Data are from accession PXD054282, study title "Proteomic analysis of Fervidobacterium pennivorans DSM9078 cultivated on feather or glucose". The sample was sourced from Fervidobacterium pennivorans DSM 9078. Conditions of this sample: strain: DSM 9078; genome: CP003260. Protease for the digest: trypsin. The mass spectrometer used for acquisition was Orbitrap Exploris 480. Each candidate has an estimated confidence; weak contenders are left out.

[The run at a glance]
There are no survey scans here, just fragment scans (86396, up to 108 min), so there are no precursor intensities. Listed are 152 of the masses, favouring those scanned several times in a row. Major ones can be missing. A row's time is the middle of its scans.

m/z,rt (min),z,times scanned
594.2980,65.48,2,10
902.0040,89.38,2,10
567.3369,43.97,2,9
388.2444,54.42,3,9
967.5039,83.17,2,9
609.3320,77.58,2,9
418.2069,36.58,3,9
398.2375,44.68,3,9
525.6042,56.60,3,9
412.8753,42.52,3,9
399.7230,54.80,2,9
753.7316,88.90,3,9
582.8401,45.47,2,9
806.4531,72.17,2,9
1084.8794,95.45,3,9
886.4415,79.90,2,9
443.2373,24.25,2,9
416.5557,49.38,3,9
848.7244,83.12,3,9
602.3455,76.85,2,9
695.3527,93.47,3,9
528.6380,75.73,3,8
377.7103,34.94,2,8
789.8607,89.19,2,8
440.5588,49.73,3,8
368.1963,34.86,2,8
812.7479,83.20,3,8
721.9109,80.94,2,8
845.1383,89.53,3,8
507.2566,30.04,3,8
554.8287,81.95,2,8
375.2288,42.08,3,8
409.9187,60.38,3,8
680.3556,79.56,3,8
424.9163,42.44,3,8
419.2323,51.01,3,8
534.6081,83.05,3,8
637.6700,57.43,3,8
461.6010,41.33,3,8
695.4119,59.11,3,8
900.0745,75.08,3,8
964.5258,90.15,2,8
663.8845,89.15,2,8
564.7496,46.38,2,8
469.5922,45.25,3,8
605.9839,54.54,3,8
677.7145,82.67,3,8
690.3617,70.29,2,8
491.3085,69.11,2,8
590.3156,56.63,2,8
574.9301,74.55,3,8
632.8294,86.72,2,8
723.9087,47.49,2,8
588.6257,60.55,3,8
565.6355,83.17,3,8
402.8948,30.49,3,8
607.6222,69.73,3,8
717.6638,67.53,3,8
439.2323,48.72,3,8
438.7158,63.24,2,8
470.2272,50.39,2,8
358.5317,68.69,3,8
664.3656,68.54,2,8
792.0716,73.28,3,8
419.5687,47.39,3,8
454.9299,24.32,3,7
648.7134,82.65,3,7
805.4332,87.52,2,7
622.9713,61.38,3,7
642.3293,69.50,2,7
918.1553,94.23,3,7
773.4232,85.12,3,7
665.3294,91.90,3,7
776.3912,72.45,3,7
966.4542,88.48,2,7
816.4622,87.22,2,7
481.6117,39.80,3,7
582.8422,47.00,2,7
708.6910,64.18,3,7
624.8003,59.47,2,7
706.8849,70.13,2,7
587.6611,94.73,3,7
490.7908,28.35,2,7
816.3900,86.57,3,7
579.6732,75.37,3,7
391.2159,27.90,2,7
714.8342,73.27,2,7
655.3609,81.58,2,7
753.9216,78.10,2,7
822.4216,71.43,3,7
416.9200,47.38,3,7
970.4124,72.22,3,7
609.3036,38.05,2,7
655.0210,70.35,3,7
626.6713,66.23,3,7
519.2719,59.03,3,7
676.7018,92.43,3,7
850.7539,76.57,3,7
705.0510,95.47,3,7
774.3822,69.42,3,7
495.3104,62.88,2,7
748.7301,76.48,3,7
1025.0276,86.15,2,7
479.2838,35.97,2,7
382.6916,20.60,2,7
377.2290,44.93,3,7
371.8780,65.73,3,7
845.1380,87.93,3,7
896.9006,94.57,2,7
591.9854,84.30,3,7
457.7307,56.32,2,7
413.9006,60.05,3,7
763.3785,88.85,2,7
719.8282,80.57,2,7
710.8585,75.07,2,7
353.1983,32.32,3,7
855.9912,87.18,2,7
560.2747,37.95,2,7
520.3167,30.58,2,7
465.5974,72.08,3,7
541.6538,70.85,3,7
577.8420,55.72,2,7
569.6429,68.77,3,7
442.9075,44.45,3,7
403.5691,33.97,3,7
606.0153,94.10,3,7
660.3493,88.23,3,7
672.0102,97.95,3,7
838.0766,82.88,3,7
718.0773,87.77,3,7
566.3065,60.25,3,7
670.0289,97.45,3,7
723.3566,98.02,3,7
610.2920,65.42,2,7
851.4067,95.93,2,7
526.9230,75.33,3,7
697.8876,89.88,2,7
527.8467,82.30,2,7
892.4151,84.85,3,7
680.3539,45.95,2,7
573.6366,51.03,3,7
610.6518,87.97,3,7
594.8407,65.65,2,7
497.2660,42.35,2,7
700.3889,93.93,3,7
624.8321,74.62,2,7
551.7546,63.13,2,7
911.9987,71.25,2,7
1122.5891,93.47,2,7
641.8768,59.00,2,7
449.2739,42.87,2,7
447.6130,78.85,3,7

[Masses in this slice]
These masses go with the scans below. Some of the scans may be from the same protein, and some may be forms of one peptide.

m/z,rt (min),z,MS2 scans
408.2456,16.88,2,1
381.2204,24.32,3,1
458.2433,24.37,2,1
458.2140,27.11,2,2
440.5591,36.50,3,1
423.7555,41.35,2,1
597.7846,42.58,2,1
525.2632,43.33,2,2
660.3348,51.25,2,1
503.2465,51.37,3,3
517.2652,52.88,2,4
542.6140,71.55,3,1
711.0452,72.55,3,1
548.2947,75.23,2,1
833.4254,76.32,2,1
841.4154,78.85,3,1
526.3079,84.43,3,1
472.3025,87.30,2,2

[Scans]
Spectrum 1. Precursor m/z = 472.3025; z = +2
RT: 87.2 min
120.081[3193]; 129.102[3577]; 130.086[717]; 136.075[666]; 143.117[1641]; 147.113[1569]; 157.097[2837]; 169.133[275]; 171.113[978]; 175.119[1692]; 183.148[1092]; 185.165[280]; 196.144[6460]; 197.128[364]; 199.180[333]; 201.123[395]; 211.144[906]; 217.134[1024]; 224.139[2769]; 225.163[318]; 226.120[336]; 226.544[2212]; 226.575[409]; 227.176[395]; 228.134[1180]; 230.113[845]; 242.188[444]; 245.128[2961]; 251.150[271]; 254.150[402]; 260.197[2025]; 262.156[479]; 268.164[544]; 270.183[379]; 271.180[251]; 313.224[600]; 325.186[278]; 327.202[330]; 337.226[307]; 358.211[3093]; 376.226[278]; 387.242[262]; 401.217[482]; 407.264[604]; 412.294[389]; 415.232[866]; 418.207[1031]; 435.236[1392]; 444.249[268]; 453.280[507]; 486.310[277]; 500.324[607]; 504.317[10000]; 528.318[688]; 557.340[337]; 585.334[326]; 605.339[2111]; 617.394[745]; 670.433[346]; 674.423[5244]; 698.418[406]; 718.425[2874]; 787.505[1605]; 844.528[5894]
Ions assigned: 147.113: y1 | 260.197: y2 | 407.264: y3 | 504.317: y4 | 674.423: y6 | 787.505: y7 | 844.528: y8 | 157.097: b2 | 270.183: b3 | 327.202: b4 | 130.086: y1-NH3 | 486.310: y4-H2O | 129.102: a2 | 242.188: a3 | 143.117: internal GL-CO | 171.113: internal GL | 183.148: internal LP-CO | 211.144: internal LP | 217.134: internal PF-CO | 228.134: internal GLG | 245.128: internal PF | 268.164: internal GLP | 358.211: internal LPF | 415.232: internal GLPF | 120.081: imm. F
Rank 1: VGLGLPFLK, probability 99%

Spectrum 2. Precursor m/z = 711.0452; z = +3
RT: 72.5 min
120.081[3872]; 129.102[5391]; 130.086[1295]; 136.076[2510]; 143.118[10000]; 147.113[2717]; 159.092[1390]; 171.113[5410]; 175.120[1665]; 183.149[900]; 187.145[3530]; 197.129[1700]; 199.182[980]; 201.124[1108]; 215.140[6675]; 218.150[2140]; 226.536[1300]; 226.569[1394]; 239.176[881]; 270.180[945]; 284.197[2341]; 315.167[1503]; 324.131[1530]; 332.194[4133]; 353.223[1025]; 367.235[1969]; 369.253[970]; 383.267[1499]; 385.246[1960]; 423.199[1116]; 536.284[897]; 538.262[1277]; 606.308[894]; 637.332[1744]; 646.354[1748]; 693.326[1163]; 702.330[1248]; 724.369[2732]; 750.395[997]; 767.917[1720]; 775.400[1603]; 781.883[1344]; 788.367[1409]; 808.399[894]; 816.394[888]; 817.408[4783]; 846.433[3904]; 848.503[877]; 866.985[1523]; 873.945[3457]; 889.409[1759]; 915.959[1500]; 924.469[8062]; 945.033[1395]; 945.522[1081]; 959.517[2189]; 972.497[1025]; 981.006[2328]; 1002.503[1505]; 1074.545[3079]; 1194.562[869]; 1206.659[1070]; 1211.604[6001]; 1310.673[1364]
Ions assigned: 147.113: y1 | 218.150: y2 | 332.194: y3 | 646.354: y6 | 775.400: y7 | 846.433: y8 | 959.517: y9 | 1074.545: y10 | 1211.604: y11 | 606.308: y11++ | 1310.673: y12 | 724.369: y13++ | 781.883: y14++ | 817.408: y15++ | 873.945: y16++ | 924.469: y17++ | 981.006: y18++ | 171.113: b2 | 284.197: b3 | 385.246: b4 | 129.102: y1-H2O | 130.086: y1-NH3 | 201.124: y2-NH3 | 315.167: y3-NH3 | 808.399: y15-H2O++ | 915.959: y17-NH3++ | 972.497: y18-NH3++ | 367.235: b4-H2O | 143.118: a2 | 187.145: internal IT-CO | 197.129: internal IT-H2O | 215.140: internal IT | 324.131: internal ADH | 423.199: internal ADHV
Rank 1: GLITLADHVHDIAENSINAK, probability 99%

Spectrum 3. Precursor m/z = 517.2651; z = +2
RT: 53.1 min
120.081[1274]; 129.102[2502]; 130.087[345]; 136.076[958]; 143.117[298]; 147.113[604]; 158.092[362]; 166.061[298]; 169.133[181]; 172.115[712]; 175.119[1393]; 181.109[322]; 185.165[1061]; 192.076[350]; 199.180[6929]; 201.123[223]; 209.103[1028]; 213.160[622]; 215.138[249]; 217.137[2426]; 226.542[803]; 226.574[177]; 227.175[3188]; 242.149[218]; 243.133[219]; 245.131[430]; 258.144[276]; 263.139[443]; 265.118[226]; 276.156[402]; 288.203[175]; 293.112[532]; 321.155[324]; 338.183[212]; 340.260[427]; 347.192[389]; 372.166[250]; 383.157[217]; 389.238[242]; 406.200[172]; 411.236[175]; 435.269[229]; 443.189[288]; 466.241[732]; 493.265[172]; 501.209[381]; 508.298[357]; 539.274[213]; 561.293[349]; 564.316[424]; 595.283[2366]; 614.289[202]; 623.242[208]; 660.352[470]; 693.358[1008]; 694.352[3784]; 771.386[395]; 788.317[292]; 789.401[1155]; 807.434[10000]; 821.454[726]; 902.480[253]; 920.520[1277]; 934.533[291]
Ions assigned: 147.113: y1 | 276.156: y2 | 389.238: y3 | 561.293: y5 | 660.352: y6 | 789.401: y7 | 902.480: y8 | 245.131: b2 | 129.102: y1-H2O | 130.087: y1-NH3 | 258.144: y2-H2O | 771.386: y7-H2O | 217.137: a2
Rank 1: MIEVGDLEK, probability 90%
Another precursor seems to contribute: AHYELIKEEFLR [z=3] - 175.119: y1 | 209.103: b2 | 288.203: y2 | 372.166: b3 | 435.269: y3 | 501.209: b4 | 564.316: y4 | 614.289: b5 | 693.358: y5 | 821.454: y6 | 934.533: y7

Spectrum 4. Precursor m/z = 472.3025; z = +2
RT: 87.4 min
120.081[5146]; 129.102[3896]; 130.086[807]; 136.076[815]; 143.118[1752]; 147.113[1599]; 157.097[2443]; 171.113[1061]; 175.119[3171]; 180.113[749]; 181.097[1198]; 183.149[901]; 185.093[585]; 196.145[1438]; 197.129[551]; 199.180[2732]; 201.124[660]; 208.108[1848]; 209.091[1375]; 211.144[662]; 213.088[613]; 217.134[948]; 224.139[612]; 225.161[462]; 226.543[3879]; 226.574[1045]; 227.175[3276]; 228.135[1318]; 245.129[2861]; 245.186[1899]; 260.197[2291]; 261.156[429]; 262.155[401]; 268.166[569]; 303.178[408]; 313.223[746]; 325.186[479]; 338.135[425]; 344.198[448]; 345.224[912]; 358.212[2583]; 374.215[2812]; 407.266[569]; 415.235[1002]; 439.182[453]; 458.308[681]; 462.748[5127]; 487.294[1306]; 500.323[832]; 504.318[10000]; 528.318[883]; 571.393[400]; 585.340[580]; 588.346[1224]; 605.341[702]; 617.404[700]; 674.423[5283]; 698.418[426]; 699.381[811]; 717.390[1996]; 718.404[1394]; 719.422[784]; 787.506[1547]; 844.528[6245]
Same precursor as scan 1 and at about the same time. Shared peaks include that scan's b2, y1, y2, y3, y4, y6, y7 and y8.
Ions assigned: 147.113: y1 | 260.197: y2 | 407.266: y3 | 504.318: y4 | 617.404: y5 | 674.423: y6 | 787.506: y7 | 844.528: y8 | 157.097: b2 | 130.086: y1-NH3 | 487.294: y4-NH3 | 129.102: a2 | 228.135: internal GLG | 268.166: internal GLP | 358.212: internal LPF | 415.235: internal GLPF | 120.081: imm. F
Rank 1: VGLGLPFLK, probability 99%

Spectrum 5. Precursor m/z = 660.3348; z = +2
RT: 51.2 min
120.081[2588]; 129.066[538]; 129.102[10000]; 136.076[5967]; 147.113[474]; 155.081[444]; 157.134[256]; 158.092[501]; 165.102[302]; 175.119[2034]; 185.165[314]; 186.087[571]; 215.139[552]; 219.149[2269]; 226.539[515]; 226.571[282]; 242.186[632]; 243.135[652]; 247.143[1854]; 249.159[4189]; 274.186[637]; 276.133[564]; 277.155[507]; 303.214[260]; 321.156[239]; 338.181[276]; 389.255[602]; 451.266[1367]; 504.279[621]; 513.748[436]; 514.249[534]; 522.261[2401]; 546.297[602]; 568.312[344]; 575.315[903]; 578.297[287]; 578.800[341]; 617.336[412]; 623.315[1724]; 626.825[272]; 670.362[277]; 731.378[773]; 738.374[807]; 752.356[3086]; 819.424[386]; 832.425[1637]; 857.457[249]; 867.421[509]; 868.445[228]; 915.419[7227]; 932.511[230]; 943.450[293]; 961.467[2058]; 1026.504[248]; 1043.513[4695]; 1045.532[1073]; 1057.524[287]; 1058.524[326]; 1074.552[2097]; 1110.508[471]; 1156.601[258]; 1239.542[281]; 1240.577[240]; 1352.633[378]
Ions assigned: 175.119: y1 | 338.181: y2 | 451.266: y3 | 623.315: y5 | 752.356: y6 | 915.419: y7 | 1043.513: y8 | 522.261: y8++ | 1156.601: y9 | 578.800: y9++ | 277.155: b2 | 568.312: b4 | 158.092: y1-NH3 | 321.156: y2-NH3 | 513.748: y8-NH3++ | 249.159: a2 | 242.186: internal IK | 136.076: imm. Y | 514.249: y8-NH3++ 13C
Rank 1: YIKYEGDIYR, probability 99%

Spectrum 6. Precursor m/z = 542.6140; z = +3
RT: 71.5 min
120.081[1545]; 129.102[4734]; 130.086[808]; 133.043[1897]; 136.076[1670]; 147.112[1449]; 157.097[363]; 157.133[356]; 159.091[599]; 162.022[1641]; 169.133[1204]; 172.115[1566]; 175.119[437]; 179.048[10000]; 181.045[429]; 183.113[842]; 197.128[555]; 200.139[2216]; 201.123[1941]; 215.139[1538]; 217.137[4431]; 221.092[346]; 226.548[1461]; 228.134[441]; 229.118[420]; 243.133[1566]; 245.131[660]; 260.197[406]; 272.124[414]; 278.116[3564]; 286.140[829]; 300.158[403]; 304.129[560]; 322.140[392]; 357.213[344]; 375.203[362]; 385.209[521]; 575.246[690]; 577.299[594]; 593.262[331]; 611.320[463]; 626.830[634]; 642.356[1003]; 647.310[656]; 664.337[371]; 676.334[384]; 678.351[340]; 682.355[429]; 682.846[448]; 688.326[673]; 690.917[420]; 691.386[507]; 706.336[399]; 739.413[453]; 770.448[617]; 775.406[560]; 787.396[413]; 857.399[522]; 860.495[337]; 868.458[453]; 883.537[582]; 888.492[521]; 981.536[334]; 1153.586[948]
Compared with scan 3, this peptide measures about 592.30 Da heavier. The peaks in common include that scan's b2 and y1. Moved by the same mass: that scan's y2 to 868.458 (y7 here), y3 to 981.536 (y8 here), y5 to 1153.586 (y10 here).
Ions assigned: 147.112: y1 | 260.197: y2 | 611.320: y5 | 739.413: y6 | 868.458: y7 | 981.536: y8 | 1153.586: y10 | 577.299: y10++ | 626.830: y11++ | 245.131: b2 | 129.102: y1-H2O | 130.086: y1-NH3 | 682.355: y12-H2O++ | 682.846: y12-NH3++ | 217.137: a2 | 272.124: internal VGD | 286.140: internal EVG | 385.209: internal VGDL | 136.076: imm. Y
Rank 1: MIEVGDLEKGMYIK, probability 99%

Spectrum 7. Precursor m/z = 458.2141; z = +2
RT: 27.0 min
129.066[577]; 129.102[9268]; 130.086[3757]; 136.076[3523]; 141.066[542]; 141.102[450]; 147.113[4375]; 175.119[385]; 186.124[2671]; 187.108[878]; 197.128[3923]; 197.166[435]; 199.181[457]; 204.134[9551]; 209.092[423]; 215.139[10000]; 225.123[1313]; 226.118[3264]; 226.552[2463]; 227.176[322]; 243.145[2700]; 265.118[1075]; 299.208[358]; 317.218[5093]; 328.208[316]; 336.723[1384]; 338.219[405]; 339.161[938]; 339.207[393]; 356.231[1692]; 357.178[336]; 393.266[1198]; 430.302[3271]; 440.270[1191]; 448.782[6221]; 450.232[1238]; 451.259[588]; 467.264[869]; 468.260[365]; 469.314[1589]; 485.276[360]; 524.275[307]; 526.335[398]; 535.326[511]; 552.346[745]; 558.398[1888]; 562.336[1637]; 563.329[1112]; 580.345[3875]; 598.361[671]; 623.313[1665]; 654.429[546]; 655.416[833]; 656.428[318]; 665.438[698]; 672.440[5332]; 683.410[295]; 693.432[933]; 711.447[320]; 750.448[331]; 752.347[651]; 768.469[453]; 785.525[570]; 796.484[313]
Compared with scan 5, this peptide measures about 404.24 Da lighter. The peaks in common include scan 5's y1, y3, y5 and y6.
Ions assigned: 175.119: y1 | 451.259: y3 | 623.313: y5 | 752.347: y6 | 265.118: a2 | 136.076: imm. Y
Rank 1: YEGDIYR, probability 90%
Another precursor seems to contribute: ELNKILGK [z=2] - 147.113: y1 | 204.134: y2 | 317.218: y3 | 357.178: b3 | 430.302: y4 | 485.276: b4 | 558.398: y5 | 672.440: y6 | 785.525: y7

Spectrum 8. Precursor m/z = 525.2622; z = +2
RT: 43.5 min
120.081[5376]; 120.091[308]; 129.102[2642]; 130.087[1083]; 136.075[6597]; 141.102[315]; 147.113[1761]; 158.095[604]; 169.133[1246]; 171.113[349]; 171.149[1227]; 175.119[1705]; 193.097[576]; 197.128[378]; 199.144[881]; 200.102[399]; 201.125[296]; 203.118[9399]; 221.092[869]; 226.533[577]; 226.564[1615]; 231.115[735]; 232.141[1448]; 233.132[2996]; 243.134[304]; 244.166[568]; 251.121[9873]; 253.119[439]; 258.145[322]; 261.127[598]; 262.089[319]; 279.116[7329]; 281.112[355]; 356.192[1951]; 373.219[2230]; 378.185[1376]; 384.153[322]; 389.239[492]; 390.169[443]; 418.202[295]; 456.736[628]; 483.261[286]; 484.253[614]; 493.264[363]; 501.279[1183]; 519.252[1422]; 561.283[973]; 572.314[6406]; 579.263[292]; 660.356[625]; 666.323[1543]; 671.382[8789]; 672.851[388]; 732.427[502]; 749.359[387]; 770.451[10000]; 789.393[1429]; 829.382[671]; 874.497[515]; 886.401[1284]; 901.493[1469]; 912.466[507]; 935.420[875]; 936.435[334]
Compared with scan 3, this peptide measures about 15.99 Da heavier. The peaks in common include that scan's y1, y3, y5, y6 and y7. Shifted by that mass: scan 3's b2 to 261.127.
Ions assigned: 147.113: y1 | 389.239: y3 | 561.283: y5 | 660.356: y6 | 789.393: y7 | 261.127: b2 | 390.169: b3 | 129.102: y1-H2O | 130.087: y1-NH3 | 258.145: y2-H2O | 197.128: b2-CH4SO | 233.132: a2 | 493.264: parent-CH4SO++
Rank 1: M(+15.99)IEVGDLEK, probability 90%
Another precursor seems to contribute: FMVVAQPTR [z=2] - 175.119: y1 | 279.116: b2 | 373.219: y3 | 378.185: b3 | 501.279: y4 | 572.314: y5 | 671.382: y6 | 770.451: y7 | 901.493: y8

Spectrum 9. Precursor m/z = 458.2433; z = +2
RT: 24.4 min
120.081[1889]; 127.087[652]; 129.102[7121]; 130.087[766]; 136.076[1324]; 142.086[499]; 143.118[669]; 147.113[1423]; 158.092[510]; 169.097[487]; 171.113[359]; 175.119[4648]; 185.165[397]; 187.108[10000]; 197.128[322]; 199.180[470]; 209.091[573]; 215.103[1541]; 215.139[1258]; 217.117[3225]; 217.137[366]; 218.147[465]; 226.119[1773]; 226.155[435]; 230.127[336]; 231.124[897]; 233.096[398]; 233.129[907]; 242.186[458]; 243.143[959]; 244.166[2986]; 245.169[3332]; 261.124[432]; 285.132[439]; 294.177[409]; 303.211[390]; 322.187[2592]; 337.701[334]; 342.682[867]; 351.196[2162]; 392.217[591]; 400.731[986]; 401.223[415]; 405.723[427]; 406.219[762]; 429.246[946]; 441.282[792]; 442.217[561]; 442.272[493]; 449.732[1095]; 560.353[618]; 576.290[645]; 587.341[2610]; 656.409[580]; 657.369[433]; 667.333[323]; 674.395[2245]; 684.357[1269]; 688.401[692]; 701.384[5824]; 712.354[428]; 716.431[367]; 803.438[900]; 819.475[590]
Ions assigned: 175.119: y1 | 322.187: y2 | 587.341: y4 | 294.177: y4++ | 701.384: y5 | 351.196: y5++ | 400.731: y6++ | 215.103: b2 | 158.092: y1-NH3 | 442.217: y3-NH3 | 684.357: y5-NH3 | 342.682: y5-NH3++ | 392.217: y6-NH3++ | 576.290: b5-H2O | 187.108: a2 | 449.732: parent-NH3++ | 120.081: imm. F
Rank 1: DVNKHFR, probability 98%

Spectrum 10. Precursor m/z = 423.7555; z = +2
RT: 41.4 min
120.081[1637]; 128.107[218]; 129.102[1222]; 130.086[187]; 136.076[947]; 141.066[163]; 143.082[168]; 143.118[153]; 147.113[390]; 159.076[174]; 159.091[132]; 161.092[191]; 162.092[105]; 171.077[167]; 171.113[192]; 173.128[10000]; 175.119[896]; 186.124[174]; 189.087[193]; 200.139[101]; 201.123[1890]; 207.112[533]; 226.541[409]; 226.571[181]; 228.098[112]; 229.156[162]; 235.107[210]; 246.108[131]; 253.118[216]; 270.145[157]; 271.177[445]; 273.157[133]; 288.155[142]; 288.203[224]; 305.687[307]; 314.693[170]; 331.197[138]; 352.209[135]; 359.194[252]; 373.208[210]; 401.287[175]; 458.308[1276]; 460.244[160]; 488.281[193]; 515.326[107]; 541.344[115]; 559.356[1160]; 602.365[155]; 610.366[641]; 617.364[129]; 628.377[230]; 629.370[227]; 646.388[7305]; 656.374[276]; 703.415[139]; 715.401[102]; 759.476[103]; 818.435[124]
Ions assigned: 175.119: y1 | 288.203: y2 | 401.287: y3 | 458.308: y4 | 559.356: y5 | 646.388: y6 | 759.476: y7 | 201.123: b2 | 288.155: b3 | 271.177: y2-NH3 | 541.344: y5-H2O | 628.377: y6-H2O | 314.693: y6-H2O++ | 270.145: b3-H2O | 173.128: a2 | 141.066: internal TG-H2O | 143.118: internal GL-CO | 159.076: internal TG | 161.092: internal ST-CO | 171.077: internal ST-H2O | 171.113: internal GL | 189.087: internal ST | 228.098: internal STG-H2O | 246.108: internal STG | 359.194: internal LSTG
Rank 1: SLSTGLIR, probability 99%

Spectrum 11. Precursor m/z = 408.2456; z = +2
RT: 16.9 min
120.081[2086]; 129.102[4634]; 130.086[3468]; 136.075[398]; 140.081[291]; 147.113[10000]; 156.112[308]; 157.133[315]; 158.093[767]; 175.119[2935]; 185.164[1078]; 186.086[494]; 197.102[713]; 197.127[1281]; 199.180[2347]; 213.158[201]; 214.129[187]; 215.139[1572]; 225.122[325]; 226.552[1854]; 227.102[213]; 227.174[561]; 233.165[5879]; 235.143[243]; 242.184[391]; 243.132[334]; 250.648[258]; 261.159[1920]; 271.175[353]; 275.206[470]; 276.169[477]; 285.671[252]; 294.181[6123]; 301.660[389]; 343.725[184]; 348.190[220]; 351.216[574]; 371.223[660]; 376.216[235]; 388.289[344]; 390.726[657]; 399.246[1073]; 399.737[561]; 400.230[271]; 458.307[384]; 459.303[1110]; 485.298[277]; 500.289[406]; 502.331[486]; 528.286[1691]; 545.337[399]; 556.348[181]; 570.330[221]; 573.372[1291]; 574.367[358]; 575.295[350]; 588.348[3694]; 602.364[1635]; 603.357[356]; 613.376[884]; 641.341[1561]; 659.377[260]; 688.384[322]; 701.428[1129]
Ions assigned: 175.119: y1 | 458.307: y4 | 545.337: y5 | 602.364: y6 | 214.129: b2 | 528.286: b6 | 158.093: y1-NH3 | 271.175: y2-NH3 | 371.223: y7-NH3++ | 197.102: b2-NH3 | 500.289: a6 | 399.246: parent-H2O++ | 399.737: parent-NH3++
Rank 1: GRGSGLIR, probability 98%

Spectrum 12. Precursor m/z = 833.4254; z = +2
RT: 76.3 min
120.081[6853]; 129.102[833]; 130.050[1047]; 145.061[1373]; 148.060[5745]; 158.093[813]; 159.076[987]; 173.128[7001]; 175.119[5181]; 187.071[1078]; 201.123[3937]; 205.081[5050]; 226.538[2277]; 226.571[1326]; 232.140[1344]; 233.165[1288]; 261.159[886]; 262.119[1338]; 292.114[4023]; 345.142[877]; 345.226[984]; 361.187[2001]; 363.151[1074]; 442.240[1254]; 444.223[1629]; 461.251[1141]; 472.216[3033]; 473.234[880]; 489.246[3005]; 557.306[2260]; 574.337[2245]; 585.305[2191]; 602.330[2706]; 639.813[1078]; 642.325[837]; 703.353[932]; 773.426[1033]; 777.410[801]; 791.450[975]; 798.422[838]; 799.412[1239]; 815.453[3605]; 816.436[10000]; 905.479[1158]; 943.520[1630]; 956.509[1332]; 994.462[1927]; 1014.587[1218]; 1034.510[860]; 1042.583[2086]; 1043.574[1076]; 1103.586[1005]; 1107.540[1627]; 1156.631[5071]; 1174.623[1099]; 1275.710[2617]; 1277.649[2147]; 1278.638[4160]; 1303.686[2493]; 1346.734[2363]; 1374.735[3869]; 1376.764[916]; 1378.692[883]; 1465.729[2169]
Against scan 10, the neutral mass is about 819.34 Da heavier. Shared peaks include that scan's b2. Shifted by that mass: scan 10's y1 to 994.462 (y9 here), y2 to 1107.540 (y10 here), y4 to 1277.649 (y12 here), y5 to 1378.692 (y13 here), y6 to 1465.729 (y14 here).
Ions assigned: 148.060: y1 | 205.081: y2 | 292.114: y3 | 363.151: y4 | 994.462: y9 | 1107.540: y10 | 1277.649: y12 | 1378.692: y13 | 1465.729: y14 | 201.123: b2 | 943.520: b9 | 1042.583: b10 | 1156.631: b11 | 1374.735: b13 | 130.050: y1-H2O | 187.071: y2-H2O | 345.142: y4-H2O | 173.128: a2 | 1014.587: a10 | 1346.734: a13 | 145.061: internal SG | 159.076: internal TG | 262.119: internal NF | 361.187: internal VNF | 120.081: imm. F
Rank 1: SLSTGLIRDVNFASGE, probability 99%

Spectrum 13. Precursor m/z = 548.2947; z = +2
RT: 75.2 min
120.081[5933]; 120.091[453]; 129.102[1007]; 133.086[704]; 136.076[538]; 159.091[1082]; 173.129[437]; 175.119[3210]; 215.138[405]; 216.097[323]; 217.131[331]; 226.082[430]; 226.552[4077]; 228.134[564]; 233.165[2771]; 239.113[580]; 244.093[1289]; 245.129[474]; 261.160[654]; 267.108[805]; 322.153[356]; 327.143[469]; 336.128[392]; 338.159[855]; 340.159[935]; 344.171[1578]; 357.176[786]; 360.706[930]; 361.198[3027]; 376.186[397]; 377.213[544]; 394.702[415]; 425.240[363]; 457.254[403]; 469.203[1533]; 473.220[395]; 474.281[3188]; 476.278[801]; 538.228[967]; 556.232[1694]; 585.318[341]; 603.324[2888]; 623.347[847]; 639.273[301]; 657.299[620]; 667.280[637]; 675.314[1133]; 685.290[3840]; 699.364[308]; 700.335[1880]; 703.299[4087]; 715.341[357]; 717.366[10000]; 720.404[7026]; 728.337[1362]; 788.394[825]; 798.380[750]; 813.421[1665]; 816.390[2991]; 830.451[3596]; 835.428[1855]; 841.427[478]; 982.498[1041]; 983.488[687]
Ions assigned: 175.119: y1 | 377.213: y3 | 476.278: y4 | 623.347: y5 | 720.404: y6 | 360.706: y6++ | 835.428: y7 | 982.498: y8 | 261.160: b2 | 376.186: b3 | 233.165: a2 | 120.081: imm. F
Rank 1: IFDPFVTTR, probability 99%

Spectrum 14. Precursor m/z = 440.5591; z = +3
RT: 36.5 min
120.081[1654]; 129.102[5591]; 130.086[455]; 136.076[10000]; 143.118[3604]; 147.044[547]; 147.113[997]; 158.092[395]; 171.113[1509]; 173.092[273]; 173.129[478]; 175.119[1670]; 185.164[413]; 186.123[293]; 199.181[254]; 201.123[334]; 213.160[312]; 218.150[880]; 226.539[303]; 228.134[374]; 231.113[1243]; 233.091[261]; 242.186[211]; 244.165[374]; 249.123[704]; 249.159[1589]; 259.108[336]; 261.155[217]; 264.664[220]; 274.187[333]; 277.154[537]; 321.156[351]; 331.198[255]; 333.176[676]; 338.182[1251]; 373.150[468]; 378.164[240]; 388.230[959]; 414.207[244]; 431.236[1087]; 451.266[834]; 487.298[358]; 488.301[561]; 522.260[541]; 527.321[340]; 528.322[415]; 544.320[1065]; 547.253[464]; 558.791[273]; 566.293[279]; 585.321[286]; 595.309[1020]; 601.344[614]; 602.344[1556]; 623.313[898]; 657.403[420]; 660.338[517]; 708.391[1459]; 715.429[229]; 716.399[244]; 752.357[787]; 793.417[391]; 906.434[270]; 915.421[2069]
Same neutral mass as scan 5, at another charge, but 15 min earlier. Shared peaks include scan 5's b2, y1, y2, y3, y5, y6, y7 and y8++.
Ions assigned: 175.119: y1 | 338.182: y2 | 451.266: y3 | 566.293: y4 | 623.313: y5 | 752.357: y6 | 915.421: y7 | 522.260: y8++ | 277.154: b2 | 158.092: y1-NH3 | 321.156: y2-NH3 | 249.159: a2 | 660.338: parent++ | 136.076: imm. Y
Rank 1: YIKYEGDIYR, probability 99%

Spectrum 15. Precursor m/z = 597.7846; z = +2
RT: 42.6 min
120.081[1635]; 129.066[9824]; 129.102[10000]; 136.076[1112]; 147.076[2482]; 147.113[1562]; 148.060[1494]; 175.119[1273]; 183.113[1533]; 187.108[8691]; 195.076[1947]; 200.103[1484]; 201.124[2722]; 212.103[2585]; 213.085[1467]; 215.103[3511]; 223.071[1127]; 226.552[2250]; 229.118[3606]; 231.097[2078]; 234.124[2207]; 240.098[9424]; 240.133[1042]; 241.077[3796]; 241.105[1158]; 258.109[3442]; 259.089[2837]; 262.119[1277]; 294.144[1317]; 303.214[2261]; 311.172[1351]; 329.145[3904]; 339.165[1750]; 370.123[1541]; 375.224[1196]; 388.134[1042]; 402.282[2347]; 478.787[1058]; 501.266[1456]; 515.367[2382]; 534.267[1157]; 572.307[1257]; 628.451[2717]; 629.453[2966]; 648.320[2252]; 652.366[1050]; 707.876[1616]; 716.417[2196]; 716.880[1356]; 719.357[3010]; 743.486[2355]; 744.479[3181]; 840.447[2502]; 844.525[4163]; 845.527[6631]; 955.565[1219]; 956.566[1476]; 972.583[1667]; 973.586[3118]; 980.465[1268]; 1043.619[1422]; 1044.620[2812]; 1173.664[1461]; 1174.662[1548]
Ions assigned: 148.060: y1 | 375.224: y3 | 648.320: y6 | 719.357: y7 | 980.465: y9 | 215.103: b2 | 329.145: b3 | 229.118: y2-H2O | 187.108: a2 | 120.081: imm. F
Rank 1: DVNFASGEKVE, probability 99%

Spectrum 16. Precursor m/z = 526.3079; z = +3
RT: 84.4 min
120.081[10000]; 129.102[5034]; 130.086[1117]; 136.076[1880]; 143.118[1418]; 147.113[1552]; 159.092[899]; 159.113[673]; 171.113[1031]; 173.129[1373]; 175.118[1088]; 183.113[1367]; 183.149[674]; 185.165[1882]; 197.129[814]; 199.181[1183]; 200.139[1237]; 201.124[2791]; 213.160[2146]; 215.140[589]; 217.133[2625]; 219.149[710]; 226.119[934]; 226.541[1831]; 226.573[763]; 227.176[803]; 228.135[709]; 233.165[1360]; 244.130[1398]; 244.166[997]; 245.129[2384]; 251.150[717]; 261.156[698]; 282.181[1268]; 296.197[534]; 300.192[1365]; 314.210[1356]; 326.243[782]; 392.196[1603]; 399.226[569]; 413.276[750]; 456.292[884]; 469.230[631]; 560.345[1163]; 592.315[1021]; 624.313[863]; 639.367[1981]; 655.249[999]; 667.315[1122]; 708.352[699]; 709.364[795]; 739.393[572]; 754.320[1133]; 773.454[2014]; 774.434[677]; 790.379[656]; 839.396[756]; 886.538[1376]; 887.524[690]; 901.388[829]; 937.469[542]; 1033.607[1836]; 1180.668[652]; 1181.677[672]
Ions assigned: 147.113: y1 | 560.345: y5 | 773.454: y7 | 886.538: y8 | 1033.607: y9 | 1180.668: y10 | 639.367: y11++ | 201.124: b2 | 300.192: b3 | 129.102: y1-H2O | 130.086: y1-NH3 | 183.113: b2-H2O | 282.181: b3-H2O | 173.129: a2 | 392.196: internal PFF | 120.081: imm. F | 1181.677: y10 13C
Rank 1: ISVPFFINVGDKIK, probability 99%

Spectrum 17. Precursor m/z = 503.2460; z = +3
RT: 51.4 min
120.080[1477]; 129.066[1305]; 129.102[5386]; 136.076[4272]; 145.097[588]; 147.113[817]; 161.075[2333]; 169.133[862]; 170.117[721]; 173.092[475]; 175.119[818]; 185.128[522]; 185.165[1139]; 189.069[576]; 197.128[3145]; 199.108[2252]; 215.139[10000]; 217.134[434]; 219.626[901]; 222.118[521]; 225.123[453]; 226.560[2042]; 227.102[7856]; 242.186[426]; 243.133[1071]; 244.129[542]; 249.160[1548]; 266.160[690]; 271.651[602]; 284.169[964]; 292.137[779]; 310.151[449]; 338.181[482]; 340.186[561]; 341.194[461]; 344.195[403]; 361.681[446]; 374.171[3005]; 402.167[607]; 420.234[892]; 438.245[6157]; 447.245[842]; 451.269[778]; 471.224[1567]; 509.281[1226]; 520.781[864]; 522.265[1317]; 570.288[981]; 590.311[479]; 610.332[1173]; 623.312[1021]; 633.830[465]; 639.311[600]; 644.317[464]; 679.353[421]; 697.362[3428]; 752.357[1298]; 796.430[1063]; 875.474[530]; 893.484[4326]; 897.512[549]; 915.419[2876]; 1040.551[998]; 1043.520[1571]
Relative to scan 14, this peptide measures about 188.06 Da heavier. The peaks in common include scan 14's y1, y2, y3, y5, y6, y7 and y8++.
Ions assigned: 175.119: y1 | 338.181: y2 | 451.269: y3 | 623.312: y5 | 752.357: y6 | 915.419: y7 | 1043.520: y8 | 522.265: y8++ | 189.069: b2 | 570.288: y9-NH3++ | 161.075: a2 | 136.076: imm. Y
Rank 1: GMYIKYEGDIYR, probability 99%
Another precursor seems to contribute: EIPEFPVSTAPGHK [z=3] - 147.113: y1 | 243.133: b2 | 284.169: y2 | 340.186: b3 | 341.194: y3 | 438.245: y4 | 509.281: y5 | 610.332: y6 | 697.362: y7 | 796.430: y8 | 893.484: y9 | 1040.551: y10

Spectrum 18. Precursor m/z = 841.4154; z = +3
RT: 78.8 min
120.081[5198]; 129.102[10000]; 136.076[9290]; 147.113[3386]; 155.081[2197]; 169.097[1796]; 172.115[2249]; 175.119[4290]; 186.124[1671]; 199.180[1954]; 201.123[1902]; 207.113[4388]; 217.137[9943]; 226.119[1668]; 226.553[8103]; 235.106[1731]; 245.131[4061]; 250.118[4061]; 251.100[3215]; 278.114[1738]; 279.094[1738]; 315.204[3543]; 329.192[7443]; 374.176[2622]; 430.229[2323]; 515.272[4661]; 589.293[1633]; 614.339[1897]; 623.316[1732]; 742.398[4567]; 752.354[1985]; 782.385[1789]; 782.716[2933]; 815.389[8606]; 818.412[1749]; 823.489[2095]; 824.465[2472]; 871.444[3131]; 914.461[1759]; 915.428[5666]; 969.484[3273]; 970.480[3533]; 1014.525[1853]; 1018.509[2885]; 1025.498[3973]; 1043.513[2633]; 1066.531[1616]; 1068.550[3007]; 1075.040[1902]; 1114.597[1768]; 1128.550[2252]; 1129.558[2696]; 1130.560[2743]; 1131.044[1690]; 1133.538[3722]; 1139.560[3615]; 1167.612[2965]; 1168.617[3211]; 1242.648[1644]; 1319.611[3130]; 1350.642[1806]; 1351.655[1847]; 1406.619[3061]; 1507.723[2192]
Relative to scan 6, this peptide measures about 896.40 Da heavier. The peaks in common include scan 6's b2. Shifted by that mass, divided by the ion's charge: scan 6's y1 to 1043.513 (y8 here), y5 to 1507.723 (y12 here), y10++ to 1025.498 (y17++ here), y11++ to 1075.040 (y18++ here).
Ions assigned: 175.119: y1 | 623.316: y5 | 752.354: y6 | 915.428: y7 | 1043.513: y8 | 1507.723: y12 | 818.412: y13++ | 1025.498: y17++ | 1075.040: y18++ | 1139.560: y19++ | 245.131: b2 | 374.176: b3 | 1066.531: y18-NH3++ | 1130.560: y19-H2O++ | 1131.044: y19-NH3++ | 217.137: a2 | 136.076: imm. Y
Rank 1: MIEVGDLEKGMYIKYEGDIYR, probability 99%

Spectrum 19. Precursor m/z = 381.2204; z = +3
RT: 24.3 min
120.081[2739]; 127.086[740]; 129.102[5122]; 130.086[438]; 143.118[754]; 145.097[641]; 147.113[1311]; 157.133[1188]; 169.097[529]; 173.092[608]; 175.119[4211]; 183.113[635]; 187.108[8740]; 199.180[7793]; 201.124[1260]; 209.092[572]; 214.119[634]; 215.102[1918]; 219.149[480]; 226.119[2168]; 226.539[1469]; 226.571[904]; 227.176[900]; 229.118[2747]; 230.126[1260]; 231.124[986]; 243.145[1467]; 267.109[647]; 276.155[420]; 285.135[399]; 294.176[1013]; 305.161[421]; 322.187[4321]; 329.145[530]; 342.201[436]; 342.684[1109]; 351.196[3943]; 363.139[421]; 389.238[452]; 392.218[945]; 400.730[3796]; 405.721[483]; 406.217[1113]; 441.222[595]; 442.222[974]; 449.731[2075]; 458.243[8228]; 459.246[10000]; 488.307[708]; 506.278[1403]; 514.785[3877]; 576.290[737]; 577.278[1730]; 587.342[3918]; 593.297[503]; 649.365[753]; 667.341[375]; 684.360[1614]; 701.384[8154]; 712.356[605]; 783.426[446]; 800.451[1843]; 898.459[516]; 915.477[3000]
Against scan 9, this peptide measures about 226.17 Da heavier. Shared peaks include that scan's y1, y2, y4, y4++, y5, y5++ and y6++.
Ions assigned: 175.119: y1 | 322.187: y2 | 459.246: y3 | 230.126: y3++ | 587.342: y4 | 294.176: y4++ | 701.384: y5 | 351.196: y5++ | 800.451: y6 | 400.730: y6++ | 915.477: y7 | 458.243: y7++ | 514.785: y8++ | 227.176: b2 | 342.201: b3 | 305.161: y2-NH3 | 442.222: y3-NH3 | 684.360: y5-NH3 | 342.684: y5-NH3++ | 783.426: y6-NH3 | 392.218: y6-NH3++ | 898.459: y7-NH3 | 449.731: y7-NH3++ | 199.180: a2 | 187.108: internal DV-CO | 201.124: internal ID-CO | 214.119: internal VN | 215.102: internal DV | 229.118: internal ID | 243.145: internal NK | 285.135: internal HF | 329.145: internal DVN | 120.081: imm. F
Rank 1: IIDVNKHFR, probability 99%

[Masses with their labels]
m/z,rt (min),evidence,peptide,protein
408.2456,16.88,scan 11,GRGSGLIR,efp
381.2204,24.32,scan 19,IIDVNKHFR,efp
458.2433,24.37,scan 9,DVNKHFR,efp
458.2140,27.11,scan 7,YEGDIYR,efp
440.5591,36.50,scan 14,YIKYEGDIYR,efp
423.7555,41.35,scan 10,SLSTGLIR,efp
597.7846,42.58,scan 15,DVNFASGEKVE,efp
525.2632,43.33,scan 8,M(+15.99)IEVGDLEK,efp
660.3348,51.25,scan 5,YIKYEGDIYR,efp
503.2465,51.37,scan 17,GMYIKYEGDIYR,efp
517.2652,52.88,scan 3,MIEVGDLEK,efp
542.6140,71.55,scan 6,MIEVGDLEKGMYIK,efp
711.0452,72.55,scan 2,GLITLADHVHDIAENSINAK,histidine kinase (H9UC74)
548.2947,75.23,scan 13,IFDPFVTTR,histidine kinase (H9UC74)
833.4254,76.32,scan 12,SLSTGLIRDVNFASGE,efp
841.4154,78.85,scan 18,MIEVGDLEKGMYIKYEGDIYR,efp
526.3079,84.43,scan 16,ISVPFFINVGDKIK,efp
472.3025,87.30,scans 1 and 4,VGLGLPFLK,histidine kinase (H9UC74)

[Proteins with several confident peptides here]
- Scans 1, 2, 4 and 13: 3 peptides of histidine kinase (Ferpe_1008, H9UC74). These scans cover residues 2-21, 55-63 and 70-78 of its 179 residues.
- Scans 3, 5, 6, 7, 8, 9, 10, 11, 12, 14, 15, 16, 17, 18 and 19: 13 peptides of Elongation factor P (efp, H9UAD0). These scans cover residues 1-38, 43-61 and 160-173 of its 185 residues.